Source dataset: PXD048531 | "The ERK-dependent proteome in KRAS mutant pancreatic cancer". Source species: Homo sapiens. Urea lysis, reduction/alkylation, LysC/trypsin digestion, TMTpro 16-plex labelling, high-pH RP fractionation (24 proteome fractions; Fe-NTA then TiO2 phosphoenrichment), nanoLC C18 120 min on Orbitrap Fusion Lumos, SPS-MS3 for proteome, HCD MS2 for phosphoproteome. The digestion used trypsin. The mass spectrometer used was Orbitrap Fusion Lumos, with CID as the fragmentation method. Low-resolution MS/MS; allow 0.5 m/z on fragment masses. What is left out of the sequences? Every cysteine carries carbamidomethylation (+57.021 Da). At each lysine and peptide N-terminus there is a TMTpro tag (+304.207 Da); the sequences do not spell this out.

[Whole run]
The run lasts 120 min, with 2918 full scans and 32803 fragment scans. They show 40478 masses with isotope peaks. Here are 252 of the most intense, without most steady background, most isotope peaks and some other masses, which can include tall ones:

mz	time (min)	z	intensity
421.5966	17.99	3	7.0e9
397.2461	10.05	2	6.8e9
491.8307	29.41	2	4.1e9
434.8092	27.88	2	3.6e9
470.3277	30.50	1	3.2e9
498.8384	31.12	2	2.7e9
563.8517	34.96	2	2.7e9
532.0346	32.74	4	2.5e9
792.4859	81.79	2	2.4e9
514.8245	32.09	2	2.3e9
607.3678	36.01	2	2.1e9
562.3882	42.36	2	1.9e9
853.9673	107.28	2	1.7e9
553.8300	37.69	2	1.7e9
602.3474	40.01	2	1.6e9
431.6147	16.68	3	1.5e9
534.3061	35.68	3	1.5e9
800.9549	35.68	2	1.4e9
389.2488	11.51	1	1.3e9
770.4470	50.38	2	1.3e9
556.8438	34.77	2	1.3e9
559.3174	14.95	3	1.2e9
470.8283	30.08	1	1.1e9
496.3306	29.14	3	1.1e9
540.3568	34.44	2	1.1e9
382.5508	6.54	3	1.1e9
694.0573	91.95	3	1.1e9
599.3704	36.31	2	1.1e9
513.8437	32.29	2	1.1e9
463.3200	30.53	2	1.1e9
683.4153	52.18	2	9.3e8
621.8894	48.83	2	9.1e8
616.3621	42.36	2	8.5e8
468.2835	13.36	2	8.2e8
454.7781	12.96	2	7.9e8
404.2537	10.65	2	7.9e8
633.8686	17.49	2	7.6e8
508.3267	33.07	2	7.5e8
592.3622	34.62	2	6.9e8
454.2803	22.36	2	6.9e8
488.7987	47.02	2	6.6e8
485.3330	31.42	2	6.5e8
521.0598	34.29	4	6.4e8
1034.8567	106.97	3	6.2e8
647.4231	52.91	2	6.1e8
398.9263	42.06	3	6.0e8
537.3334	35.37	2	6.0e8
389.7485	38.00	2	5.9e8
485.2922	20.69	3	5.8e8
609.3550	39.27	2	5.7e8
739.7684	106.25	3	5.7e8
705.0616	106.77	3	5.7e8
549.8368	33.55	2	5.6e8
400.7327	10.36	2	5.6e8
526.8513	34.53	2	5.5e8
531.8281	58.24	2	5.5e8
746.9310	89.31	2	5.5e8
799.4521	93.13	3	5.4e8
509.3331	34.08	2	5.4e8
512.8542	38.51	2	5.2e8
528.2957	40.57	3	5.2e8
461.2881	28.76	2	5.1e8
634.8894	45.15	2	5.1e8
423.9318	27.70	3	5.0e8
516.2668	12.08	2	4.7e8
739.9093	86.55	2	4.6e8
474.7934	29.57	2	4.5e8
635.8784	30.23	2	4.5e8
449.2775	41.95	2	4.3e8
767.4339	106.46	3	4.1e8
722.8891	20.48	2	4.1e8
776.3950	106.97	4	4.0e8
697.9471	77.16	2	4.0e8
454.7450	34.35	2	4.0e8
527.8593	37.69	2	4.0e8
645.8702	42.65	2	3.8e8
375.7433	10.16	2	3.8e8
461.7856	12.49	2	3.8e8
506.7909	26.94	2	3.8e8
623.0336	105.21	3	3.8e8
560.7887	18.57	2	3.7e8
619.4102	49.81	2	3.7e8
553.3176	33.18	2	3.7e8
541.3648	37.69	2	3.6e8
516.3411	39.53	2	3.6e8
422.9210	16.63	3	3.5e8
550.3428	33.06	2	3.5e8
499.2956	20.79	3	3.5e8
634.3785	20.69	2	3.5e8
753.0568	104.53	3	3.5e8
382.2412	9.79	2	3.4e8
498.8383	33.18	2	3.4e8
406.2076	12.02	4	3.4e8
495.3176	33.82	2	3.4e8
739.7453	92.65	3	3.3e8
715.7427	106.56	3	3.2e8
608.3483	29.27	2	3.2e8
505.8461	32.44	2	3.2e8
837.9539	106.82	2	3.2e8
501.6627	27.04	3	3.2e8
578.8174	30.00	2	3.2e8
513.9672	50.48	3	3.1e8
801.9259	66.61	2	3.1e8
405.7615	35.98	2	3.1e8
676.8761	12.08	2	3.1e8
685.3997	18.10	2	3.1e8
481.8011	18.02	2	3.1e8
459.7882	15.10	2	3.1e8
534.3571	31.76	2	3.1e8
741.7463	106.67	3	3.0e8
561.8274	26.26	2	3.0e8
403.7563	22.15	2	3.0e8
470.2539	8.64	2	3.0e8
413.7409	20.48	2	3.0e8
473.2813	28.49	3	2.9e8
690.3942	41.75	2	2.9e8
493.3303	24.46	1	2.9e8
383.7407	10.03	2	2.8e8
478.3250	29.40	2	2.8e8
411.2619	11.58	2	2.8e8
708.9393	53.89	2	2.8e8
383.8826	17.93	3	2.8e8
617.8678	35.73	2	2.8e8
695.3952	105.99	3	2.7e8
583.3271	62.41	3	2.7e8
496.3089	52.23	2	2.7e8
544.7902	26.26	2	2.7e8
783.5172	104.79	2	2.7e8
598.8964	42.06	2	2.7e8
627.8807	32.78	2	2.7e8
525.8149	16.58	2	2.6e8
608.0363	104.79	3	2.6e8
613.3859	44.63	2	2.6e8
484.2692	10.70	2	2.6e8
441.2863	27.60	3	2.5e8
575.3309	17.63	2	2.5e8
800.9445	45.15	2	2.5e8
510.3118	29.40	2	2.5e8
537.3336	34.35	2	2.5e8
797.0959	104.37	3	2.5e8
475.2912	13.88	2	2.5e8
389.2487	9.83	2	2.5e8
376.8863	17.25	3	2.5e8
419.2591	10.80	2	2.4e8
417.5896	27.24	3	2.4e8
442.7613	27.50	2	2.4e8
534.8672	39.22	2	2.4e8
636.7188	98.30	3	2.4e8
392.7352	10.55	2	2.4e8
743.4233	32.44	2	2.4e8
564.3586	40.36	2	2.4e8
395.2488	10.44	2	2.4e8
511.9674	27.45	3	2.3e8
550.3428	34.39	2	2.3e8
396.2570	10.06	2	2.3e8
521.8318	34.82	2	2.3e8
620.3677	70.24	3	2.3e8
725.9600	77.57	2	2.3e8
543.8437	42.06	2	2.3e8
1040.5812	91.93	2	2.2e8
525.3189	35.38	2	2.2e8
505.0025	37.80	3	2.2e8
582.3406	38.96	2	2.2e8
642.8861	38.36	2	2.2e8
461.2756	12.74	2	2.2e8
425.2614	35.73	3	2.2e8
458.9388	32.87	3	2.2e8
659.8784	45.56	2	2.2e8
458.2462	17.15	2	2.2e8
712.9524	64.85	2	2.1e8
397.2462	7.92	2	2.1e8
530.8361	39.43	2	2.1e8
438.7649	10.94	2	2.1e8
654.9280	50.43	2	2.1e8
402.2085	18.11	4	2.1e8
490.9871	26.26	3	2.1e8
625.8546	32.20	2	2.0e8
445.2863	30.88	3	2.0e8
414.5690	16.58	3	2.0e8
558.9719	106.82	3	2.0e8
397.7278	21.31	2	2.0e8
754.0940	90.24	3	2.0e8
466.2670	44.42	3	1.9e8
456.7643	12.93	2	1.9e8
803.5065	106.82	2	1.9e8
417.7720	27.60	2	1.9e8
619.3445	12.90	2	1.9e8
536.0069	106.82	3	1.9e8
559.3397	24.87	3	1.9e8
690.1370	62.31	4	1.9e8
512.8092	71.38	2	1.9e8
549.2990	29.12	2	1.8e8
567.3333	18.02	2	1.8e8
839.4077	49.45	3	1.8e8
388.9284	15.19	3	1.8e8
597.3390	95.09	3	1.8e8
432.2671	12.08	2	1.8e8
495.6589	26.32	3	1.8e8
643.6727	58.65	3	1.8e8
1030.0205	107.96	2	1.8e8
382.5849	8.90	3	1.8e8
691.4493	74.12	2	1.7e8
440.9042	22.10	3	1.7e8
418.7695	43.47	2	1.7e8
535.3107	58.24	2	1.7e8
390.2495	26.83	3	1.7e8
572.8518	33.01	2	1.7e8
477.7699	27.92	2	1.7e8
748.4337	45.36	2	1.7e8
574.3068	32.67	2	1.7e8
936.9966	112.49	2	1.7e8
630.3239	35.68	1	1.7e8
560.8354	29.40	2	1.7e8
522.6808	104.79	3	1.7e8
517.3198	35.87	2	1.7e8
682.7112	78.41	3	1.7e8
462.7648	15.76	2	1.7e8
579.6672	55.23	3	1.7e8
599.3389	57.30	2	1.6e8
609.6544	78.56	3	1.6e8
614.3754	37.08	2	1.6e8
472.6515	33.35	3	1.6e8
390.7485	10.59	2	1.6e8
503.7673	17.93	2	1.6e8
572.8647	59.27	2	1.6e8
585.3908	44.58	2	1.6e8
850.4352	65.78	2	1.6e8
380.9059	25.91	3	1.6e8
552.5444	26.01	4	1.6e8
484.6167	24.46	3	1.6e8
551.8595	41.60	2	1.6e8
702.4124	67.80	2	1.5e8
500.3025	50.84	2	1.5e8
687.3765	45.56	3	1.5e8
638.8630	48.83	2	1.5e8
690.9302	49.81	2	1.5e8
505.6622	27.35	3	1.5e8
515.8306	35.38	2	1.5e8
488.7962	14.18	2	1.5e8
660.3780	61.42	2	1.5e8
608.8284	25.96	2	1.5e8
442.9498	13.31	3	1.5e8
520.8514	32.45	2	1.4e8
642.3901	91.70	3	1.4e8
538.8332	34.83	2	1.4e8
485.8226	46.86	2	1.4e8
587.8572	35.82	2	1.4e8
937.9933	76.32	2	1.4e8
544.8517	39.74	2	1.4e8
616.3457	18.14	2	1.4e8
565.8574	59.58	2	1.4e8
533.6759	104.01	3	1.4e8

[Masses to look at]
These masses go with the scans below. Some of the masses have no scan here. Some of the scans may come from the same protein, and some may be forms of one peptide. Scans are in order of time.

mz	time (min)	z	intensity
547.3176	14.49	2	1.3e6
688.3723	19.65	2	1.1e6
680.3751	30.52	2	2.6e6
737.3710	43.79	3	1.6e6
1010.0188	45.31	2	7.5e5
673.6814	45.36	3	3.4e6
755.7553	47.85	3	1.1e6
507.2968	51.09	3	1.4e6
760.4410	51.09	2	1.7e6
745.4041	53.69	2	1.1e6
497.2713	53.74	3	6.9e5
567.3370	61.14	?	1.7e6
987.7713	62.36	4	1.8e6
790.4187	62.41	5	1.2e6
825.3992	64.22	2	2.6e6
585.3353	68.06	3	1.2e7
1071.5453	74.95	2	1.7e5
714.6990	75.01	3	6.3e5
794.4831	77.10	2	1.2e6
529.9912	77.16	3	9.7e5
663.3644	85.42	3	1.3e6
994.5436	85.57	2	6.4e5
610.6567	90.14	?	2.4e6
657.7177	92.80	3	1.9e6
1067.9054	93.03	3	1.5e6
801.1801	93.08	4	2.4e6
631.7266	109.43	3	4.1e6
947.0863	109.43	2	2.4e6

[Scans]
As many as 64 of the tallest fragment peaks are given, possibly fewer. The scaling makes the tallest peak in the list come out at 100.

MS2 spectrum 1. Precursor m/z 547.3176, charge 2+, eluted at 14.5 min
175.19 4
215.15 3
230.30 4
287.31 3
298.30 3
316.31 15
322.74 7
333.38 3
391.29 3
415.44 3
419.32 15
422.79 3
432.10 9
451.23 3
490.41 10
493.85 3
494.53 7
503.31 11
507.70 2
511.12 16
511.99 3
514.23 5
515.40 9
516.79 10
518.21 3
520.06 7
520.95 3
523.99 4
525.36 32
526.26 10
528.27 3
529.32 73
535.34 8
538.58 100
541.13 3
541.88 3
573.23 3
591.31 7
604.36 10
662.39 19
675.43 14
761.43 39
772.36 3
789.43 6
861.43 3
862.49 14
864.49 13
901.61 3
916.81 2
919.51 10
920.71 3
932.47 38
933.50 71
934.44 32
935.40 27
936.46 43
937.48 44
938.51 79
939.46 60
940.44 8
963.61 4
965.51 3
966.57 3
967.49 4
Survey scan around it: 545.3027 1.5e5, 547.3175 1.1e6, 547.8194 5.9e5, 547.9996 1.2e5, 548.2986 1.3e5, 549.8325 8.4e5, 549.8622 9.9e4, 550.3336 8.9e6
Proposed sequence: NATAVTGR 99%
From: ATPase family AAA domain-containing protein 3B (ATAD3B, Q5T9A4) (or a close relative)
Ion assignments: 175.19 -> y1, 215.15 -> y2-17, 391.29 -> a1, 419.32 -> b1, 490.41 -> b2, 503.31 -> y5, 538.58 -> parent-18^2, 591.31 -> b3, 604.36 -> y6, 662.39 -> b4, 675.43 -> y7, 761.43 -> b5, 862.49 -> b6, 901.61 -> b7-18, 919.51 -> b7, 920.71 -> b7+i

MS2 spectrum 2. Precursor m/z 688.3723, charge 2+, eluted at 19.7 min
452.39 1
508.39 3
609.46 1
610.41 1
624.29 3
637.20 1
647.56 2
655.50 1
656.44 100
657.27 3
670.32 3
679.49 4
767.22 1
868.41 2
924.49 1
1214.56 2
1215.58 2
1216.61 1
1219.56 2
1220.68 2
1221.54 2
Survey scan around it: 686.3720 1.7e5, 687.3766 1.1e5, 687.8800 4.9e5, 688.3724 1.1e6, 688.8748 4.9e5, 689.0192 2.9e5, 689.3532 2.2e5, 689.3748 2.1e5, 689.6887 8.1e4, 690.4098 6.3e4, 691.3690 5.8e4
Proposed sequence: M[+15.9949]TGEEGK 90%
From: Telomere-associated protein RIF1 (RIF1, Q5UIP0)
Ion assignments: 508.39 -> y2, 679.49 -> parent-18^2, 868.41 -> b5

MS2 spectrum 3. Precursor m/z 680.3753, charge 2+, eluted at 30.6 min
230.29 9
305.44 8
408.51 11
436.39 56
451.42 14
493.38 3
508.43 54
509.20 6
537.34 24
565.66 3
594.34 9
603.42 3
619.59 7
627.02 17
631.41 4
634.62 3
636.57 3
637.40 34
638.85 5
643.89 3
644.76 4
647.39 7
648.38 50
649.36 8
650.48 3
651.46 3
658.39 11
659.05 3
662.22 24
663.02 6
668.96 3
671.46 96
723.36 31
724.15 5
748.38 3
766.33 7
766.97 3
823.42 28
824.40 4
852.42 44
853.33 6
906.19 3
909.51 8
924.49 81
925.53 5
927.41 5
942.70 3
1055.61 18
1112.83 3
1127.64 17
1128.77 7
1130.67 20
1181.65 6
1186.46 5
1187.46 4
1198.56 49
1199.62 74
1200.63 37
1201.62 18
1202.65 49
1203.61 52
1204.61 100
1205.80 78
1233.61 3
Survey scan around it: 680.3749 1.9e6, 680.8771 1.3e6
Proposed sequence: MTGEEGK 99%
From: Telomere-associated protein RIF1 (RIF1, Q5UIP0)
Ion assignments: 436.39 -> b1, 451.42 -> y1, 508.43 -> y2, 537.34 -> b2, 594.34 -> b3, 637.40 -> y3, 671.46 -> parent-18^2, 723.36 -> b4, 748.38 -> y4-18, 823.42 -> y5, 852.42 -> b5, 853.33 -> b5+i, 909.51 -> b6, 924.49 -> y6, 925.53 -> y6+i

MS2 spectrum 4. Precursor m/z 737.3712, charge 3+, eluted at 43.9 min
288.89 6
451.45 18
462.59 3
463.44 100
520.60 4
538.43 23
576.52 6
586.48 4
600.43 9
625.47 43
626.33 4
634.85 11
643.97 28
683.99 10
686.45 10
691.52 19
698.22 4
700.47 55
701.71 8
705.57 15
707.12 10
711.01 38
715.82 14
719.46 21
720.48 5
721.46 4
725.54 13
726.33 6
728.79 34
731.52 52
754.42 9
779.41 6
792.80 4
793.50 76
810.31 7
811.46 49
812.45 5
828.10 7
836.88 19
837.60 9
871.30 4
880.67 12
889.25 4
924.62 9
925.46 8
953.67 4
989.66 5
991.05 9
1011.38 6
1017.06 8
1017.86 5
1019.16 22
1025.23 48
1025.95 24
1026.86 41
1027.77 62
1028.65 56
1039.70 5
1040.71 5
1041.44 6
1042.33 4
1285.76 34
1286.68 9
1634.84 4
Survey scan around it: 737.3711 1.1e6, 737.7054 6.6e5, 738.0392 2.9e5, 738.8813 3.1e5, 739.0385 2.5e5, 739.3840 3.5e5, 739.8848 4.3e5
Proposed sequence: RDSFDNCSLGESSK 99%
From: Telomere-associated protein RIF1 (RIF1, Q5UIP0)
Ion assignments: 288.89 -> b2^2, 451.45 -> y1, 463.44 -> b5^2, 538.43 -> y2, 576.52 -> b2, 586.48 -> y8^2, 600.43 -> b7^2, 625.47 -> y3, 626.33 -> y3+i, 691.52 -> b9-18^2, 700.47 -> b9^2, 728.79 -> b10^2, 731.52 -> parent-18^3, 754.42 -> y4, 793.50 -> b11^2, 811.46 -> y5, 812.45 -> y5+i, 828.10 -> b12-18^2, 836.88 -> b12^2, 880.67 -> b13^2, 924.62 -> y6, 1039.70 -> b6, 1285.76 -> y9, 1634.84 -> y12

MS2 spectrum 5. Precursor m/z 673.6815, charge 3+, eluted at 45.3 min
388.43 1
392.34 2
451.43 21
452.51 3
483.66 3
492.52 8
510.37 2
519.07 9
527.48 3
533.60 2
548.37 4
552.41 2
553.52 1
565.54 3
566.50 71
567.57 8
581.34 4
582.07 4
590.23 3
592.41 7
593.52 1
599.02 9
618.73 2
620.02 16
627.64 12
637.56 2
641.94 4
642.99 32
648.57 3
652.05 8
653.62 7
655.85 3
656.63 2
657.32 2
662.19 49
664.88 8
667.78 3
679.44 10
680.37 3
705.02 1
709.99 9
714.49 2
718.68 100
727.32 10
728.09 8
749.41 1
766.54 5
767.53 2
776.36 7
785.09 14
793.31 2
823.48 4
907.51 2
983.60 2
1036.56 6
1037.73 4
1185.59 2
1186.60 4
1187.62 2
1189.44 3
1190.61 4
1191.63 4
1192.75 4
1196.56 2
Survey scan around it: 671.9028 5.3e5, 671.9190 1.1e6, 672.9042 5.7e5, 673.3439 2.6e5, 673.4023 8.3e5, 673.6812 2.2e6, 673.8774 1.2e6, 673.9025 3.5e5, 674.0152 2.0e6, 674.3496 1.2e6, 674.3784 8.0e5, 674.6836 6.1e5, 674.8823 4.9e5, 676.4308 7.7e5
Proposed sequence: SSLSNNECGSLDK 99%
From: Telomere-associated protein RIF1 (RIF1, Q5UIP0)
Ion assignments: 451.43 -> y1, 452.51 -> y1+i, 492.52 -> y6^2, 519.07 -> b7^2, 566.50 -> y2, 567.57 -> y2+i, 592.41 -> b3, 593.52 -> b3+i, 599.02 -> b8^2, 627.64 -> b9^2, 662.19 -> b10-18^2 or y9-18^2, 679.44 -> y3 or b4, 714.49 -> y10^2, 718.68 -> b11-18^2, 727.32 -> b11^2, 766.54 -> y4, 767.53 -> y4+i, 785.09 -> b12^2, 823.48 -> y5, 907.51 -> b6, 983.60 -> y6, 1036.56 -> b7, 1037.73 -> b7+i, 1196.56 -> b8

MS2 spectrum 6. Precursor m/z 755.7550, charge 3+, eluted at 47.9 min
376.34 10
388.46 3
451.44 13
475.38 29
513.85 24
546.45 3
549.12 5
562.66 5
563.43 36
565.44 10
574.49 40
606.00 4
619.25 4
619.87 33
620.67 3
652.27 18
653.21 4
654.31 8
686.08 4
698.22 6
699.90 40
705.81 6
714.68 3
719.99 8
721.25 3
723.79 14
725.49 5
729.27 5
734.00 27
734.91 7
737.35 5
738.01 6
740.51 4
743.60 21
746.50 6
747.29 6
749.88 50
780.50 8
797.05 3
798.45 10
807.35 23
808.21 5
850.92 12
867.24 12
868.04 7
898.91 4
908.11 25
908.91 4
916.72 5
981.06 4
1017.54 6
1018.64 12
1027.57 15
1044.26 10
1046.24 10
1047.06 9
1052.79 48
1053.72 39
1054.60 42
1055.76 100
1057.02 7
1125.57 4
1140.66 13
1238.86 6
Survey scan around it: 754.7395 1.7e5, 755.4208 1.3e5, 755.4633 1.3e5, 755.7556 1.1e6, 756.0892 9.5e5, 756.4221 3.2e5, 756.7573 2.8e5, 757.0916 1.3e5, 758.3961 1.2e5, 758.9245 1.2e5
Proposed sequence: KCEVLCSQSNK 99%
From: Transmembrane 9 superfamily member 4 (TM9SF4, Q92544)
Ion assignments: 451.44 -> y1, 513.85 -> b3^2, 563.43 -> b4^2, 565.44 -> y2, 619.87 -> b5^2, 699.90 -> b6^2, 743.60 -> b7^2, 749.88 -> parent-18^3, 780.50 -> y4, 798.45 -> b8-18^2, 807.35 -> b8^2, 850.92 -> b9^2, 908.11 -> b10^2, 1027.57 -> y6, 1125.57 -> b4, 1140.66 -> y7, 1238.86 -> b5

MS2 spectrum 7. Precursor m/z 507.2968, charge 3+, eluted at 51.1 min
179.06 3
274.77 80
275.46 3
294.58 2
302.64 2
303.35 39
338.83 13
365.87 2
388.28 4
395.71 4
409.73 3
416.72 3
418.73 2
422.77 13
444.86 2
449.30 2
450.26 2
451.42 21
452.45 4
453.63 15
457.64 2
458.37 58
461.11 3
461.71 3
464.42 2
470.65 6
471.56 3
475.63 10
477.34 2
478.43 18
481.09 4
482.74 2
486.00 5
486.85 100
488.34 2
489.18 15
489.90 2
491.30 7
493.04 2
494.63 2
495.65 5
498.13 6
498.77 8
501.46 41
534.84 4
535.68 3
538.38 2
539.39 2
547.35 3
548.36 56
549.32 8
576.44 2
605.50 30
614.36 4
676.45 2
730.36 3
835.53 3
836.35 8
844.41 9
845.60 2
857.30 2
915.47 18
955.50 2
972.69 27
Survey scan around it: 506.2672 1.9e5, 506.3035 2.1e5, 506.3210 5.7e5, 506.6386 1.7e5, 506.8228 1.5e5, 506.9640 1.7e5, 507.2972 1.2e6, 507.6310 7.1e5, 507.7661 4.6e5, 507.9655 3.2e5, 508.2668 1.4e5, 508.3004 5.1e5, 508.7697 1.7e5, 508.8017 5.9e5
Proposed sequence: VYYNAGPK 99%
From: Protein SCO2 homolog, mitochondrial (SCO2, O43819)
Ion assignments: 274.77 -> y2^2, 303.35 -> y3^2, 338.83 -> y4^2, 395.71 -> y5^2, 422.77 -> b4^2, 451.42 -> y1, 452.45 -> y1+i, 458.37 -> b5^2, 486.85 -> b6^2, 501.46 -> parent-18^3, 548.36 -> y2, 605.50 -> y3, 676.45 -> y4, 730.36 -> b3, 844.41 -> b4, 845.60 -> b4+i, 915.47 -> b5, 972.69 -> b6

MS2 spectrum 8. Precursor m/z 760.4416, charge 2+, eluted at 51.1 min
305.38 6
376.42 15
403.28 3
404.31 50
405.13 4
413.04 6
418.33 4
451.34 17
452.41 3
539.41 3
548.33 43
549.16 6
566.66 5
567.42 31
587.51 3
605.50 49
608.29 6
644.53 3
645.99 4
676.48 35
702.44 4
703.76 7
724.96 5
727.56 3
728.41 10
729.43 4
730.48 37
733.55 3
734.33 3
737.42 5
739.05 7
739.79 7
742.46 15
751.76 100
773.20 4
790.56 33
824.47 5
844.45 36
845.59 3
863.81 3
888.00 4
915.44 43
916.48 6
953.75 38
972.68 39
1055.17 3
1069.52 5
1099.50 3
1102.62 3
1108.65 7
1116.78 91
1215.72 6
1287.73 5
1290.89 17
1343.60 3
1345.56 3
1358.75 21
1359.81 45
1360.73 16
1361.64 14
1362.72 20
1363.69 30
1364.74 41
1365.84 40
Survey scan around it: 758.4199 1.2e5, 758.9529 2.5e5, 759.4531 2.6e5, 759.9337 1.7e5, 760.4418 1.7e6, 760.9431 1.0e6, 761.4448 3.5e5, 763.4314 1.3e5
Same neutral mass as scan 7, at another charge and at about the same time. Recurring here: that scan's b3, b4, b5, b6, y1, y2, y3 and y4.
Proposed sequence: VYYNAGPK 99%
From: Protein SCO2 homolog, mitochondrial (SCO2, O43819)
Ion assignments: 376.42 -> a1, 404.31 -> b1, 405.13 -> b1+i, 451.34 -> y1, 452.41 -> y1+i, 539.41 -> a2, 548.33 -> y2, 549.16 -> y2+i, 567.42 -> b2, 587.51 -> y3-18, 605.50 -> y3, 676.48 -> y4, 702.44 -> a3, 730.48 -> b3, 751.76 -> parent-18^2, 790.56 -> y5, 844.45 -> b4, 845.59 -> b4+i, 915.44 -> b5, 916.48 -> b5+i, 953.75 -> y6, 972.68 -> b6, 1069.52 -> b7, 1116.78 -> y7

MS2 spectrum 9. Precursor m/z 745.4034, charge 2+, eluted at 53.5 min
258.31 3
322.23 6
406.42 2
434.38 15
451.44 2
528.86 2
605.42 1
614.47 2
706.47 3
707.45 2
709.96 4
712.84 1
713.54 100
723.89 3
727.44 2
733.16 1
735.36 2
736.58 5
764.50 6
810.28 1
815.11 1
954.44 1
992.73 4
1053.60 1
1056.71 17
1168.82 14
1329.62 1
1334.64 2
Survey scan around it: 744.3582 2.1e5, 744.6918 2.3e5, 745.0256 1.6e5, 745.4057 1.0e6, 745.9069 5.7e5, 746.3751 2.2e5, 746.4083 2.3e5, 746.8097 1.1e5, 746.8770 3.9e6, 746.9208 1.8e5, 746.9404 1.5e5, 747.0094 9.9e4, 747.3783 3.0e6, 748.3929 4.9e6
Proposed sequence: EPPLGGVVDM[+15.9949]R 90%
From: SHC-transforming protein 1 (SHC1, P29353)
Ion assignments: 322.23 -> y2, 406.42 -> a1, 434.38 -> b1, 713.54 -> a4, 736.58 -> parent-18^2, 1056.71 -> y10, 1168.82 -> b9

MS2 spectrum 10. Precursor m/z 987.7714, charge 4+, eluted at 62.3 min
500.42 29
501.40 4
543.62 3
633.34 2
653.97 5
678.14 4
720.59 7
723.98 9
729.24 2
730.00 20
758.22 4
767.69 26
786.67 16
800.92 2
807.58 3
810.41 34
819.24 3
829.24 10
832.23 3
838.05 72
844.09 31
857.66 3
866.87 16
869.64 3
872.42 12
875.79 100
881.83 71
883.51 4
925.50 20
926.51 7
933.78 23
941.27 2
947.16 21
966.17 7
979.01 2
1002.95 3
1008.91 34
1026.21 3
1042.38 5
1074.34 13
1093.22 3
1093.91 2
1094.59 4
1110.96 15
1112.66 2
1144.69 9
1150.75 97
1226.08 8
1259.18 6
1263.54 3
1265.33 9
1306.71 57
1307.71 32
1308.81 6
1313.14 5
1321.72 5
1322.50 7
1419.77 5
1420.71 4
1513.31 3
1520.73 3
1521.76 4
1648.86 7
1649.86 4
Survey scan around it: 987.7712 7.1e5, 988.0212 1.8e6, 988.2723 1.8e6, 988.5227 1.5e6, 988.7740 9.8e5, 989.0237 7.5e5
Proposed sequence: EGAAPGAARPTAPNAQTPSHLGATLPVGQPVGGDPEVR 99%
From: SHC-transforming protein 1 (SHC1, P29353)
Ion assignments: 500.42 -> y4, 501.40 -> y4+i, 633.34 -> b4, 653.97 -> y13^2, 678.14 -> b12^2, 729.24 -> y7, 730.00 -> b20^3, 767.69 -> b21^3, 786.67 -> b22^3, 810.41 -> b23^3 or y8-18, 844.09 -> b24^3, 881.83 -> b25^3 or y18^2, 925.50 -> y9, 926.51 -> y9+i, 933.78 -> b17^2, 947.16 -> b27^3, 1008.91 -> b29^3, 1042.38 -> y21^2, 1144.69 -> b34-18^3 or b34-17^3, 1150.75 -> b21^2, 1265.33 -> b24^2, 1306.71 -> y13, 1307.71 -> y13+i, 1321.72 -> b25^2, 1520.73 -> y15, 1521.76 -> y15+i, 1648.86 -> y17, 1649.86 -> y17+i

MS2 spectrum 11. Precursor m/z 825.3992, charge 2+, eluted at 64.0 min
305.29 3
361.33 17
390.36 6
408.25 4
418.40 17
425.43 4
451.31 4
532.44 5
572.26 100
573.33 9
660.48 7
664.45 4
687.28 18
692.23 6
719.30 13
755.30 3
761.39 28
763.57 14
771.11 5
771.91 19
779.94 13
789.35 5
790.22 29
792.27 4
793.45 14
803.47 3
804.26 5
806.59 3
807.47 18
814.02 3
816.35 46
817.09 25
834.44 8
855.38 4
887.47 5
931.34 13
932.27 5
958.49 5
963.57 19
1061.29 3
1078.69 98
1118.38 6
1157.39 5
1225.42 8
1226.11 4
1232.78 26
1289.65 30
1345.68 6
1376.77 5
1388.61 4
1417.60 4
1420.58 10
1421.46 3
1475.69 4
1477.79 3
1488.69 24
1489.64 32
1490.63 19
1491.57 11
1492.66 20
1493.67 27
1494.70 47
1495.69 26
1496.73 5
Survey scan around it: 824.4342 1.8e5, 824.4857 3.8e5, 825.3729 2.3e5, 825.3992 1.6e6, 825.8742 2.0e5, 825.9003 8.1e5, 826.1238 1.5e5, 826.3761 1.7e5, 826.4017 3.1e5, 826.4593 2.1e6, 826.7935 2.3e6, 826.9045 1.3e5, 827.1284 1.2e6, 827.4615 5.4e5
Proposed sequence: LNCAAEDFYSR 99%
From: Protein zwilch homolog (ZWILCH, Q9H900)
Ion assignments: 390.36 -> a1, 408.25 -> y3-17, 418.40 -> b1, 425.43 -> y3, 532.44 -> b2, 572.26 -> y4, 573.33 -> y4+i, 664.45 -> a3, 687.28 -> y5, 763.57 -> b4, 806.59 -> a5, 816.35 -> y6, 834.44 -> b5, 887.47 -> y7, 958.49 -> y8, 963.57 -> b6, 1078.69 -> b7, 1118.38 -> y9, 1225.42 -> b8, 1232.78 -> y10, 1388.61 -> b9, 1475.69 -> b10

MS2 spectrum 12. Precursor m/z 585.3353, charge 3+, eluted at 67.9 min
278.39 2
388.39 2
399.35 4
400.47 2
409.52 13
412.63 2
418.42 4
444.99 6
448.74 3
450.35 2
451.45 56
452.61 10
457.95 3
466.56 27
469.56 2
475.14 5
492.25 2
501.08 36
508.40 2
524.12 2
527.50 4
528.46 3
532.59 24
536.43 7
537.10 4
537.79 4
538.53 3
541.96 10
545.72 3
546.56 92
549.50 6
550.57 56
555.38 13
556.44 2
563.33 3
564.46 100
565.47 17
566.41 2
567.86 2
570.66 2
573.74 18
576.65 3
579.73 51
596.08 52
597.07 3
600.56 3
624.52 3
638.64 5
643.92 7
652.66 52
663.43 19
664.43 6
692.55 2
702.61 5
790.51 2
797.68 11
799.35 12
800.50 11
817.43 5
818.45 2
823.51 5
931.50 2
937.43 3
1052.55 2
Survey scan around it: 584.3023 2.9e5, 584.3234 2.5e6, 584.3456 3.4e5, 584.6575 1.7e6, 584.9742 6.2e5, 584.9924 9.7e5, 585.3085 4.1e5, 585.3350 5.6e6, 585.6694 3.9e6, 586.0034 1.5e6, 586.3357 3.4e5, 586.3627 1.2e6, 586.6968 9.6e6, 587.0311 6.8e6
Proposed sequence: LHFDNCVLK 99%
From: ATPase family AAA domain-containing protein 3B (ATAD3B, Q5T9A4)
Ion assignments: 409.52 -> b4^2, 418.42 -> b1, 451.45 -> y1, 452.61 -> y1+i, 466.56 -> b5^2, 469.56 -> y5^2, 546.56 -> b6^2, 555.38 -> b2, 556.44 -> b2+i, 564.46 -> y2, 565.47 -> y2+i, 579.73 -> parent-18^3, 596.08 -> b7^2, 600.56 -> y7^2, 652.66 -> b8^2, 663.43 -> y3, 664.43 -> y3+i, 702.61 -> b3, 799.35 -> b4-18, 817.43 -> b4, 818.45 -> b4+i, 823.51 -> y4, 931.50 -> b5, 937.43 -> y5, 1052.55 -> y6

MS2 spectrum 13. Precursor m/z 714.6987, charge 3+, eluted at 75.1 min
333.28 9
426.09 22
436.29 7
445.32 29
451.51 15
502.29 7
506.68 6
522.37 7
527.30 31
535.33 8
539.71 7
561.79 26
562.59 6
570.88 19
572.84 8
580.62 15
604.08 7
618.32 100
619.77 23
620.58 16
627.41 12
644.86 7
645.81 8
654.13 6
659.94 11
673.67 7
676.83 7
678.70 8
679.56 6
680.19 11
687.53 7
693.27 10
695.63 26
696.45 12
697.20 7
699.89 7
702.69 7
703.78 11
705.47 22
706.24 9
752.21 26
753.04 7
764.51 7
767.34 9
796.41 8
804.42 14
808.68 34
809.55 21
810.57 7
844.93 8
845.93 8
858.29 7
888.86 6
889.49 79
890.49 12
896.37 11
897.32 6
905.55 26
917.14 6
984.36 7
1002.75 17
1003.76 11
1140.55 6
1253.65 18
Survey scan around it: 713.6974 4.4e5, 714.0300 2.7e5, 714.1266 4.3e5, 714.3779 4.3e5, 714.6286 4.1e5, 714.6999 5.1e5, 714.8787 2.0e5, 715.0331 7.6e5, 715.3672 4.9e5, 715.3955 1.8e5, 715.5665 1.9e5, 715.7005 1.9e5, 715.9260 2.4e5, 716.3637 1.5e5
Proposed sequence: ENTM[+15.9949]QESLPSGIVNFR 90%
From: Telomere-associated protein RIF1 (RIF1, Q5UIP0)
Ion assignments: 436.29 -> y3, 445.32 -> y8^2, 527.30 -> b6^2, 535.33 -> y4, 618.32 -> b8-18^2, 627.41 -> b8^2, 687.53 -> y6-18, 705.47 -> y6, 796.41 -> b4, 804.42 -> b12^2, 844.93 -> b13-18^2, 889.49 -> y8, 890.49 -> y8+i, 1002.75 -> y9, 1003.76 -> y9+i, 1140.55 -> b7, 1253.65 -> b8

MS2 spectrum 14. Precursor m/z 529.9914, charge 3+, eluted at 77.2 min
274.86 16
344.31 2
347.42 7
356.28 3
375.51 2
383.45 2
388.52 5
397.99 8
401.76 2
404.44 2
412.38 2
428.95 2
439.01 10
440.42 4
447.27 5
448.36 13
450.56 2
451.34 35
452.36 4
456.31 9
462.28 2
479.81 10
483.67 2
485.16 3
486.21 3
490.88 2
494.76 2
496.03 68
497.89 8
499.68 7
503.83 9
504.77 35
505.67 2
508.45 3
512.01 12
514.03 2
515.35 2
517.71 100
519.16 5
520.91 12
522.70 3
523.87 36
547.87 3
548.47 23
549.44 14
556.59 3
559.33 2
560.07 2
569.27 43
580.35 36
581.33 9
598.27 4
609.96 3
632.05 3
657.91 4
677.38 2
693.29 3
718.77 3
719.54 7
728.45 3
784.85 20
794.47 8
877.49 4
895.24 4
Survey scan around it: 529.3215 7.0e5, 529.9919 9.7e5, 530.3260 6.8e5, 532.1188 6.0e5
Proposed sequence: QTFITLEK 90%
From: Telomere-associated protein RIF1 (RIF1, Q5UIP0)
Ion assignments: 397.99 -> y4^2 or b4^2, 448.36 -> b5^2, 451.34 -> y1, 452.36 -> y1+i, 496.03 -> b6-18^2, 504.77 -> b6^2, 523.87 -> parent-18^3, 569.27 -> b7^2, 580.35 -> y2, 581.33 -> y2+i, 693.29 -> y3

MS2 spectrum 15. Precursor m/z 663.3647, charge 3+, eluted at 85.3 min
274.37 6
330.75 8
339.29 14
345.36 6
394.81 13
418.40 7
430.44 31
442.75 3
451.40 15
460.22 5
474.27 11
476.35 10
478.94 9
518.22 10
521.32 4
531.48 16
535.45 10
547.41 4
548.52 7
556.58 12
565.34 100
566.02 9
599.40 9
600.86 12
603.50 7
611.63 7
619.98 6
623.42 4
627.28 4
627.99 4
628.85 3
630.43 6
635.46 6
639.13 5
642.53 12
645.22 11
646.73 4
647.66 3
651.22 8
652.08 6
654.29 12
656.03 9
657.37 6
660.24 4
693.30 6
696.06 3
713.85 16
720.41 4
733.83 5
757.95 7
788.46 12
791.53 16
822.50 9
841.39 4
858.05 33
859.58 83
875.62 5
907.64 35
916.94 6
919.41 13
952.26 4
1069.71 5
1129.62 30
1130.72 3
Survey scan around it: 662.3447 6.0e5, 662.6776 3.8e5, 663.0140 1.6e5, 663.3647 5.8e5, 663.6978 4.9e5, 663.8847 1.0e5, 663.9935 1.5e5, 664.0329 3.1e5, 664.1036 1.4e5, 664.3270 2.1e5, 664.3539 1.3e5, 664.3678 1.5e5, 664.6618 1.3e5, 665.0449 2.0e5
Proposed sequence: LIEQAPIQMGEEAVR 99%
From: Telomere-associated protein RIF1 (RIF1, Q5UIP0)
Ion assignments: 274.37 -> y2, 345.36 -> y3, 394.81 -> b4^2, 418.40 -> b1, 430.44 -> b5^2, 451.40 -> y8-18^2, 460.22 -> y8^2, 474.27 -> y4, 478.94 -> b6^2, 531.48 -> b2, 535.45 -> b7^2, 565.34 -> y10^2, 599.40 -> b8^2, 600.86 -> y11^2, 603.50 -> y5, 642.53 -> b3-18, 656.03 -> b9-18^2 or y12-18^2, 757.95 -> b11^2, 788.46 -> b4, 791.53 -> y7, 822.50 -> b12^2, 858.05 -> b13^2, 859.58 -> b5, 907.64 -> b14^2, 919.41 -> y8, 1069.71 -> b7, 1129.62 -> y10, 1130.72 -> y10+i

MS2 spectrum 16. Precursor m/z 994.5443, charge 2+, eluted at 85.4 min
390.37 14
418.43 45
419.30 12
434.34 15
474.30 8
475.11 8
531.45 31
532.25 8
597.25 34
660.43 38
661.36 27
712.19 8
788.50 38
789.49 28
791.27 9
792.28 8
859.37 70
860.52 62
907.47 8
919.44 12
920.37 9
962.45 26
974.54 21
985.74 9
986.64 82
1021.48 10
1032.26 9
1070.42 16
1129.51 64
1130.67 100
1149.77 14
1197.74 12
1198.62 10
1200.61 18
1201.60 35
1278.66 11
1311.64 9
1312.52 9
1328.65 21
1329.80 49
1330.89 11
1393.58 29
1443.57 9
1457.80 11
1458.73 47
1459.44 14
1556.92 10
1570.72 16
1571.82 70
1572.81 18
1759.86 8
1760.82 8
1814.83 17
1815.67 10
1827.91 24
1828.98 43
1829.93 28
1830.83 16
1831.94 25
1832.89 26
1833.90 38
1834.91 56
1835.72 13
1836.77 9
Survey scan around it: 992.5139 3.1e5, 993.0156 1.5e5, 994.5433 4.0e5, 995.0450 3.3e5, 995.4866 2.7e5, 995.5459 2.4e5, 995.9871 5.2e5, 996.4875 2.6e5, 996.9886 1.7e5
The same neutral mass as scan 15, in a different charge state and at about the same time. The peaks in common include scan 15's b2, b4, b5, b14^2, y4, y7, y8 and y10.
Proposed sequence: LIEQAPIQMGEEAVR 99%
From: Telomere-associated protein RIF1 (RIF1, Q5UIP0)
Ion assignments: 390.37 -> a1, 418.43 -> b1, 419.30 -> b1+i, 474.30 -> y4, 531.45 -> b2, 660.43 -> y6 or b3, 788.50 -> b4, 791.27 -> y7, 859.37 -> b5, 907.47 -> b14^2, 919.44 -> y8, 920.37 -> y8+i, 985.74 -> parent-18^2, 1129.51 -> y10, 1197.74 -> b8, 1198.62 -> b8+i, 1200.61 -> y11, 1311.64 -> y12-17 or b9-17, 1328.65 -> y12 or b9, 1457.80 -> y13, 1570.72 -> y14

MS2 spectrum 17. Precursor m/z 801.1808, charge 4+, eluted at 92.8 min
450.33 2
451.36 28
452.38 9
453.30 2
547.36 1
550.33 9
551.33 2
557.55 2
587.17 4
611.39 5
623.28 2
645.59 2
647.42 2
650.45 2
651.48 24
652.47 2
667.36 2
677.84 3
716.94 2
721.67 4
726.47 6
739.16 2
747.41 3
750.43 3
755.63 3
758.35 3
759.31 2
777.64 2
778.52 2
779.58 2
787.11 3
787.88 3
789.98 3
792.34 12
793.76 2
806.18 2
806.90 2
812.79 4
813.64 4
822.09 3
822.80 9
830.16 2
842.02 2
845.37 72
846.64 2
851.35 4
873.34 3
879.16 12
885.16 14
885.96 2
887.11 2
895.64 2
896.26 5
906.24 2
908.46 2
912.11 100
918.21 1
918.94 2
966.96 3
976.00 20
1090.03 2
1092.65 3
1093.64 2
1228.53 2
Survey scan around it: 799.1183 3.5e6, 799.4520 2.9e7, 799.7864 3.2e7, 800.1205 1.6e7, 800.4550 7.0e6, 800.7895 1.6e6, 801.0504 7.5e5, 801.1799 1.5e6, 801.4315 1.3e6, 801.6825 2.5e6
Proposed sequence: FDGSENRPFSPSPLNNISSTVTVK 99%
From: Telomere-associated protein RIF1 (RIF1, Q5UIP0)
Ion assignments: 451.36 -> y1, 550.33 -> y2, 551.33 -> y2+i, 651.48 -> y3, 652.47 -> y3+i, 677.84 -> b9^2, 879.16 -> y22^3

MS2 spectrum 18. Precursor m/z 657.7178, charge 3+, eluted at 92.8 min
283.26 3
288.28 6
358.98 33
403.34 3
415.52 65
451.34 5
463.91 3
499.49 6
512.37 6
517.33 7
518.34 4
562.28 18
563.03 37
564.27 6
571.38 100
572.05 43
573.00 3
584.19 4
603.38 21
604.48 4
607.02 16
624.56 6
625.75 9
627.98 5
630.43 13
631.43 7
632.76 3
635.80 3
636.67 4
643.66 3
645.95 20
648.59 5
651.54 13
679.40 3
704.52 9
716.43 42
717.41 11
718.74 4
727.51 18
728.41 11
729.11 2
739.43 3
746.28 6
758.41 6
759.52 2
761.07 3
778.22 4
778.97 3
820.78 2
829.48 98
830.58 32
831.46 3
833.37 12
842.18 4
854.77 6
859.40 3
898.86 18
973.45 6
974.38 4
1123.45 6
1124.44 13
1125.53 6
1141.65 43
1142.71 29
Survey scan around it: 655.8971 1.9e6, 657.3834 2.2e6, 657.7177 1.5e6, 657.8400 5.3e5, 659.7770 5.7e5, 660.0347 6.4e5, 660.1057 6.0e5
Proposed sequence: ALNLLPANTQINDIR selected as M+1 90%; M[+15.9949]HQLLQALHQK 5%
Another sequence also explains some of the peaks.
From: Vam6/Vps39-like protein (VPS39, Q96JC1)
Ion assignments (first sequence): 288.28 -> y2, 358.98 -> b4^2, 403.34 -> y3, 415.52 -> b5^2, 499.49 -> b7^2, 517.33 -> y4, 562.28 -> y10-18^2, 571.38 -> y10^2, 603.38 -> b3, 604.48 -> b3+i, 607.02 -> b9^2, 627.98 -> y11^2, 630.43 -> y5, 651.54 -> parent-18^3, 716.43 -> b4, 717.41 -> b4+i, 727.51 -> b11^2, 758.41 -> y6, 759.52 -> y6+i, 829.48 -> b5, 830.58 -> b5+i, 842.18 -> b13^2, 859.40 -> y7, 898.86 -> b14^2, 973.45 -> y8, 974.38 -> y8+i, 1141.65 -> y10, 1142.71 -> y10+i

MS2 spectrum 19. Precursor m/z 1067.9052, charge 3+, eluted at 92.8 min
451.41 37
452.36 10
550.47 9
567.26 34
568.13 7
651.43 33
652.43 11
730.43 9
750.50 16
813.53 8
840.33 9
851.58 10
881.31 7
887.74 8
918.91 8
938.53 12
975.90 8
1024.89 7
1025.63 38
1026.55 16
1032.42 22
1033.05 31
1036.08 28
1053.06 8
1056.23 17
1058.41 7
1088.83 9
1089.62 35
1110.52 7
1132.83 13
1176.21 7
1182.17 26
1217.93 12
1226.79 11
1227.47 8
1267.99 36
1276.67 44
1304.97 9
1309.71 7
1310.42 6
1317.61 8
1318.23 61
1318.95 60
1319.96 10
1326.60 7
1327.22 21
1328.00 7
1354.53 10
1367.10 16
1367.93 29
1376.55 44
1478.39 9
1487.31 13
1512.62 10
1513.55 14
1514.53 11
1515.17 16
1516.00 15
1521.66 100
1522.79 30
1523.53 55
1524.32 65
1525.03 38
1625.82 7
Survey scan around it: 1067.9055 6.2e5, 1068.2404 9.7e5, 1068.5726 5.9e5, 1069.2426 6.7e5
The same neutral mass as scan 17, at another charge and at about the same time. Shared peaks include scan 17's y1, y2 and y3.
Proposed sequence: FDGSENRPFSPSPLNNISSTVTVK 99%
From: Telomere-associated protein RIF1 (RIF1, Q5UIP0)
Ion assignments: 451.41 -> y1, 550.47 -> y2, 567.26 -> b2, 568.13 -> b2+i, 651.43 -> y3, 652.43 -> y3+i, 750.50 -> y4, 813.53 -> b12^2, 840.33 -> b5, 851.58 -> y5, 881.31 -> y14^2, 918.91 -> b14^2, 938.53 -> y6, 975.90 -> b15^2, 1025.63 -> y7, 1026.55 -> y7+i, 1032.42 -> b16^2, 1110.52 -> b7, 1132.83 -> b18^2, 1176.21 -> b19^2, 1226.79 -> b20^2, 1317.61 -> b22-18^2, 1318.23 -> y22^2, 1354.53 -> b9, 1376.55 -> b23^2, 1625.82 -> b12

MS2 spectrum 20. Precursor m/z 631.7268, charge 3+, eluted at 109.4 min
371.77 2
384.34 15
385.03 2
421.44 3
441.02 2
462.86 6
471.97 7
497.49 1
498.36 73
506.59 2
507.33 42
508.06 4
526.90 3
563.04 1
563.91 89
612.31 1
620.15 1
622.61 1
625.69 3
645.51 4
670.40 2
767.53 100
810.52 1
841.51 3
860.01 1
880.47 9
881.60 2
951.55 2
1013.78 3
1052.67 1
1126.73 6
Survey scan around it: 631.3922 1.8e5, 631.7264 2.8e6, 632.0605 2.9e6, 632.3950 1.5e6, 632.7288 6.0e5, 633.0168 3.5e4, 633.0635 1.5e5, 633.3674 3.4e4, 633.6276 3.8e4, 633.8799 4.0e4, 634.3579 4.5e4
Proposed sequence: INLPVTALPPLWVR 90%
From: Protein zwilch homolog (ZWILCH, Q9H900)
Ion assignments: 384.34 -> y6^2, 421.44 -> b5^2, 471.97 -> b6^2, 498.36 -> b7-18^2, 507.33 -> b7^2, 526.90 -> y9^2, 563.91 -> b8^2, 625.69 -> parent-18^3, 645.51 -> b3, 670.40 -> y5, 767.53 -> y6, 841.51 -> b5, 880.47 -> y7, 881.60 -> y7+i, 951.55 -> y8, 1013.78 -> b7, 1052.67 -> y9, 1126.73 -> b8

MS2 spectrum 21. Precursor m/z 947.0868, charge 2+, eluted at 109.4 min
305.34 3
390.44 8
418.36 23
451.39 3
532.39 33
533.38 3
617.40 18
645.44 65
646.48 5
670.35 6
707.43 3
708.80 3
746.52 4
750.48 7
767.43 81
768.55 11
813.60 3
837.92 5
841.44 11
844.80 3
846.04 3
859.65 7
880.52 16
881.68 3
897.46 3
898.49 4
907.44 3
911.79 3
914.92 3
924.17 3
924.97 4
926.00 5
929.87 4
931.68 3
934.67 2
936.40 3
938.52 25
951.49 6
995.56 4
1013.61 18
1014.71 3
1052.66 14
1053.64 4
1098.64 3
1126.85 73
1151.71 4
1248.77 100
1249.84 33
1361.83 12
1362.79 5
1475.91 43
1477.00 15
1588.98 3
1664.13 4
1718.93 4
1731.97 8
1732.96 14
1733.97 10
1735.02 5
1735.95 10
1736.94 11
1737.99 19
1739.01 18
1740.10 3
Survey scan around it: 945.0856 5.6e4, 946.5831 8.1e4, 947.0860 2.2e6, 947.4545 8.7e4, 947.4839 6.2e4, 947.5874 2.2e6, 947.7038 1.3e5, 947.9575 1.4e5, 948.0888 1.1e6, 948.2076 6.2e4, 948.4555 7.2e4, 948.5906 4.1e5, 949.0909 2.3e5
Same neutral mass as scan 20, at another charge and at about the same time. Recurring here: that scan's b5, b7, b8, y5, y6, y7, y8 and y9.
Proposed sequence: INLPVTALPPLWVR 99%
From: Protein zwilch homolog (ZWILCH, Q9H900)
Ion assignments: 390.44 -> a1, 418.36 -> b1, 532.39 -> b2, 533.38 -> b2+i, 617.40 -> a3, 645.44 -> b3, 646.48 -> b3+i, 670.35 -> y5, 750.48 -> y6-17, 767.43 -> y6, 768.55 -> y6+i, 813.60 -> a5, 841.44 -> b5, 880.52 -> y7, 881.68 -> y7+i, 934.67 -> y8-17, 951.49 -> y8, 995.56 -> b7-18, 1013.61 -> b7, 1014.71 -> b7+i, 1052.66 -> y9, 1053.64 -> y9+i, 1098.64 -> a8, 1126.85 -> b8, 1151.71 -> y10, 1248.77 -> y11, 1249.84 -> y11+i, 1361.83 -> y12, 1362.79 -> y12+i, 1475.91 -> y13, 1477.00 -> y13+i, 1718.93 -> b13

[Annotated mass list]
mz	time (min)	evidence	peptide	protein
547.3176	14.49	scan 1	NATAVTGR	ATAD3B (or a close relative)
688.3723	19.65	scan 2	M[+15.9949]TGEEGK	RIF1
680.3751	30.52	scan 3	MTGEEGK	RIF1
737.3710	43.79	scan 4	RDSFDNCSLGESSK	RIF1
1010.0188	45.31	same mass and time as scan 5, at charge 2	SSLSNNECGSLDK	RIF1
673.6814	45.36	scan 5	SSLSNNECGSLDK	RIF1
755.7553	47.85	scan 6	KCEVLCSQSNK	TM9SF4
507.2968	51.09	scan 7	VYYNAGPK	SCO2
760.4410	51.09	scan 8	VYYNAGPK	SCO2
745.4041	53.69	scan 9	EPPLGGVVDM[+15.9949]R	SHC1
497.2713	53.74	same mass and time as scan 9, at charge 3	EPPLGGVVDM[+15.9949]R	SHC1
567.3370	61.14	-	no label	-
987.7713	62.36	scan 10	EGAAPGAARPTAPNAQTPSHLGATLPVGQPVGGDPEVR	SHC1
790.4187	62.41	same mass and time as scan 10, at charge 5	EGAAPGAARPTAPNAQTPSHLGATLPVGQPVGGDPEVR	SHC1
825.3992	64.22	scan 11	LNCAAEDFYSR	ZWILCH
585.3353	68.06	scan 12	LHFDNCVLK	ATAD3B
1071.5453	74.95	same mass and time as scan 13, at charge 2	ENTM[+15.9949]QESLPSGIVNFR	RIF1
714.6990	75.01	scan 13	ENTM[+15.9949]QESLPSGIVNFR	RIF1
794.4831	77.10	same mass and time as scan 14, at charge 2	QTFITLEK	RIF1
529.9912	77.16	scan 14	QTFITLEK	RIF1
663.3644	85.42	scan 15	LIEQAPIQMGEEAVR	RIF1
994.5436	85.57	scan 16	LIEQAPIQMGEEAVR	RIF1
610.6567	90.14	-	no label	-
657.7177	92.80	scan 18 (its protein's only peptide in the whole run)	ALNLLPANTQINDIR selected as M+1	VPS39 (rests on one peptide)
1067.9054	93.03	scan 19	FDGSENRPFSPSPLNNISSTVTVK	RIF1
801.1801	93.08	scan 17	FDGSENRPFSPSPLNNISSTVTVK	RIF1
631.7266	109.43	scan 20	INLPVTALPPLWVR	ZWILCH
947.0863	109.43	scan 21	INLPVTALPPLWVR	ZWILCH

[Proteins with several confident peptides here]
- Scans 1 and 12: 2 peptides of ATPase family AAA domain-containing protein 3B (ATAD3B, Q5T9A4). These scans cover residues 266-273 and 487-495 of its 648 residues. 1 of the peptides could also come from a close relative.
- Scans 2, 3, 4, 5, 13, 14, 15, 16, 17 and 19: 7 peptides of Telomere-associated protein RIF1 (RIF1, Q5UIP0). These scans cover residues 37-43, 169-183, 1148-1160, 1219-1250, 1686-1699 and 1820-1835 of its 2472 residues.
- Scans 9 and 10: 2 peptides of SHC-transforming protein 1 (SHC1, P29353). These scans cover residues 357-367 and 370-407 of its 583 residues.
- Scans 11, 20 and 21: 2 peptides of Protein zwilch homolog (ZWILCH, Q9H900). These scans cover residues 5-15 and 126-139 of its 591 residues.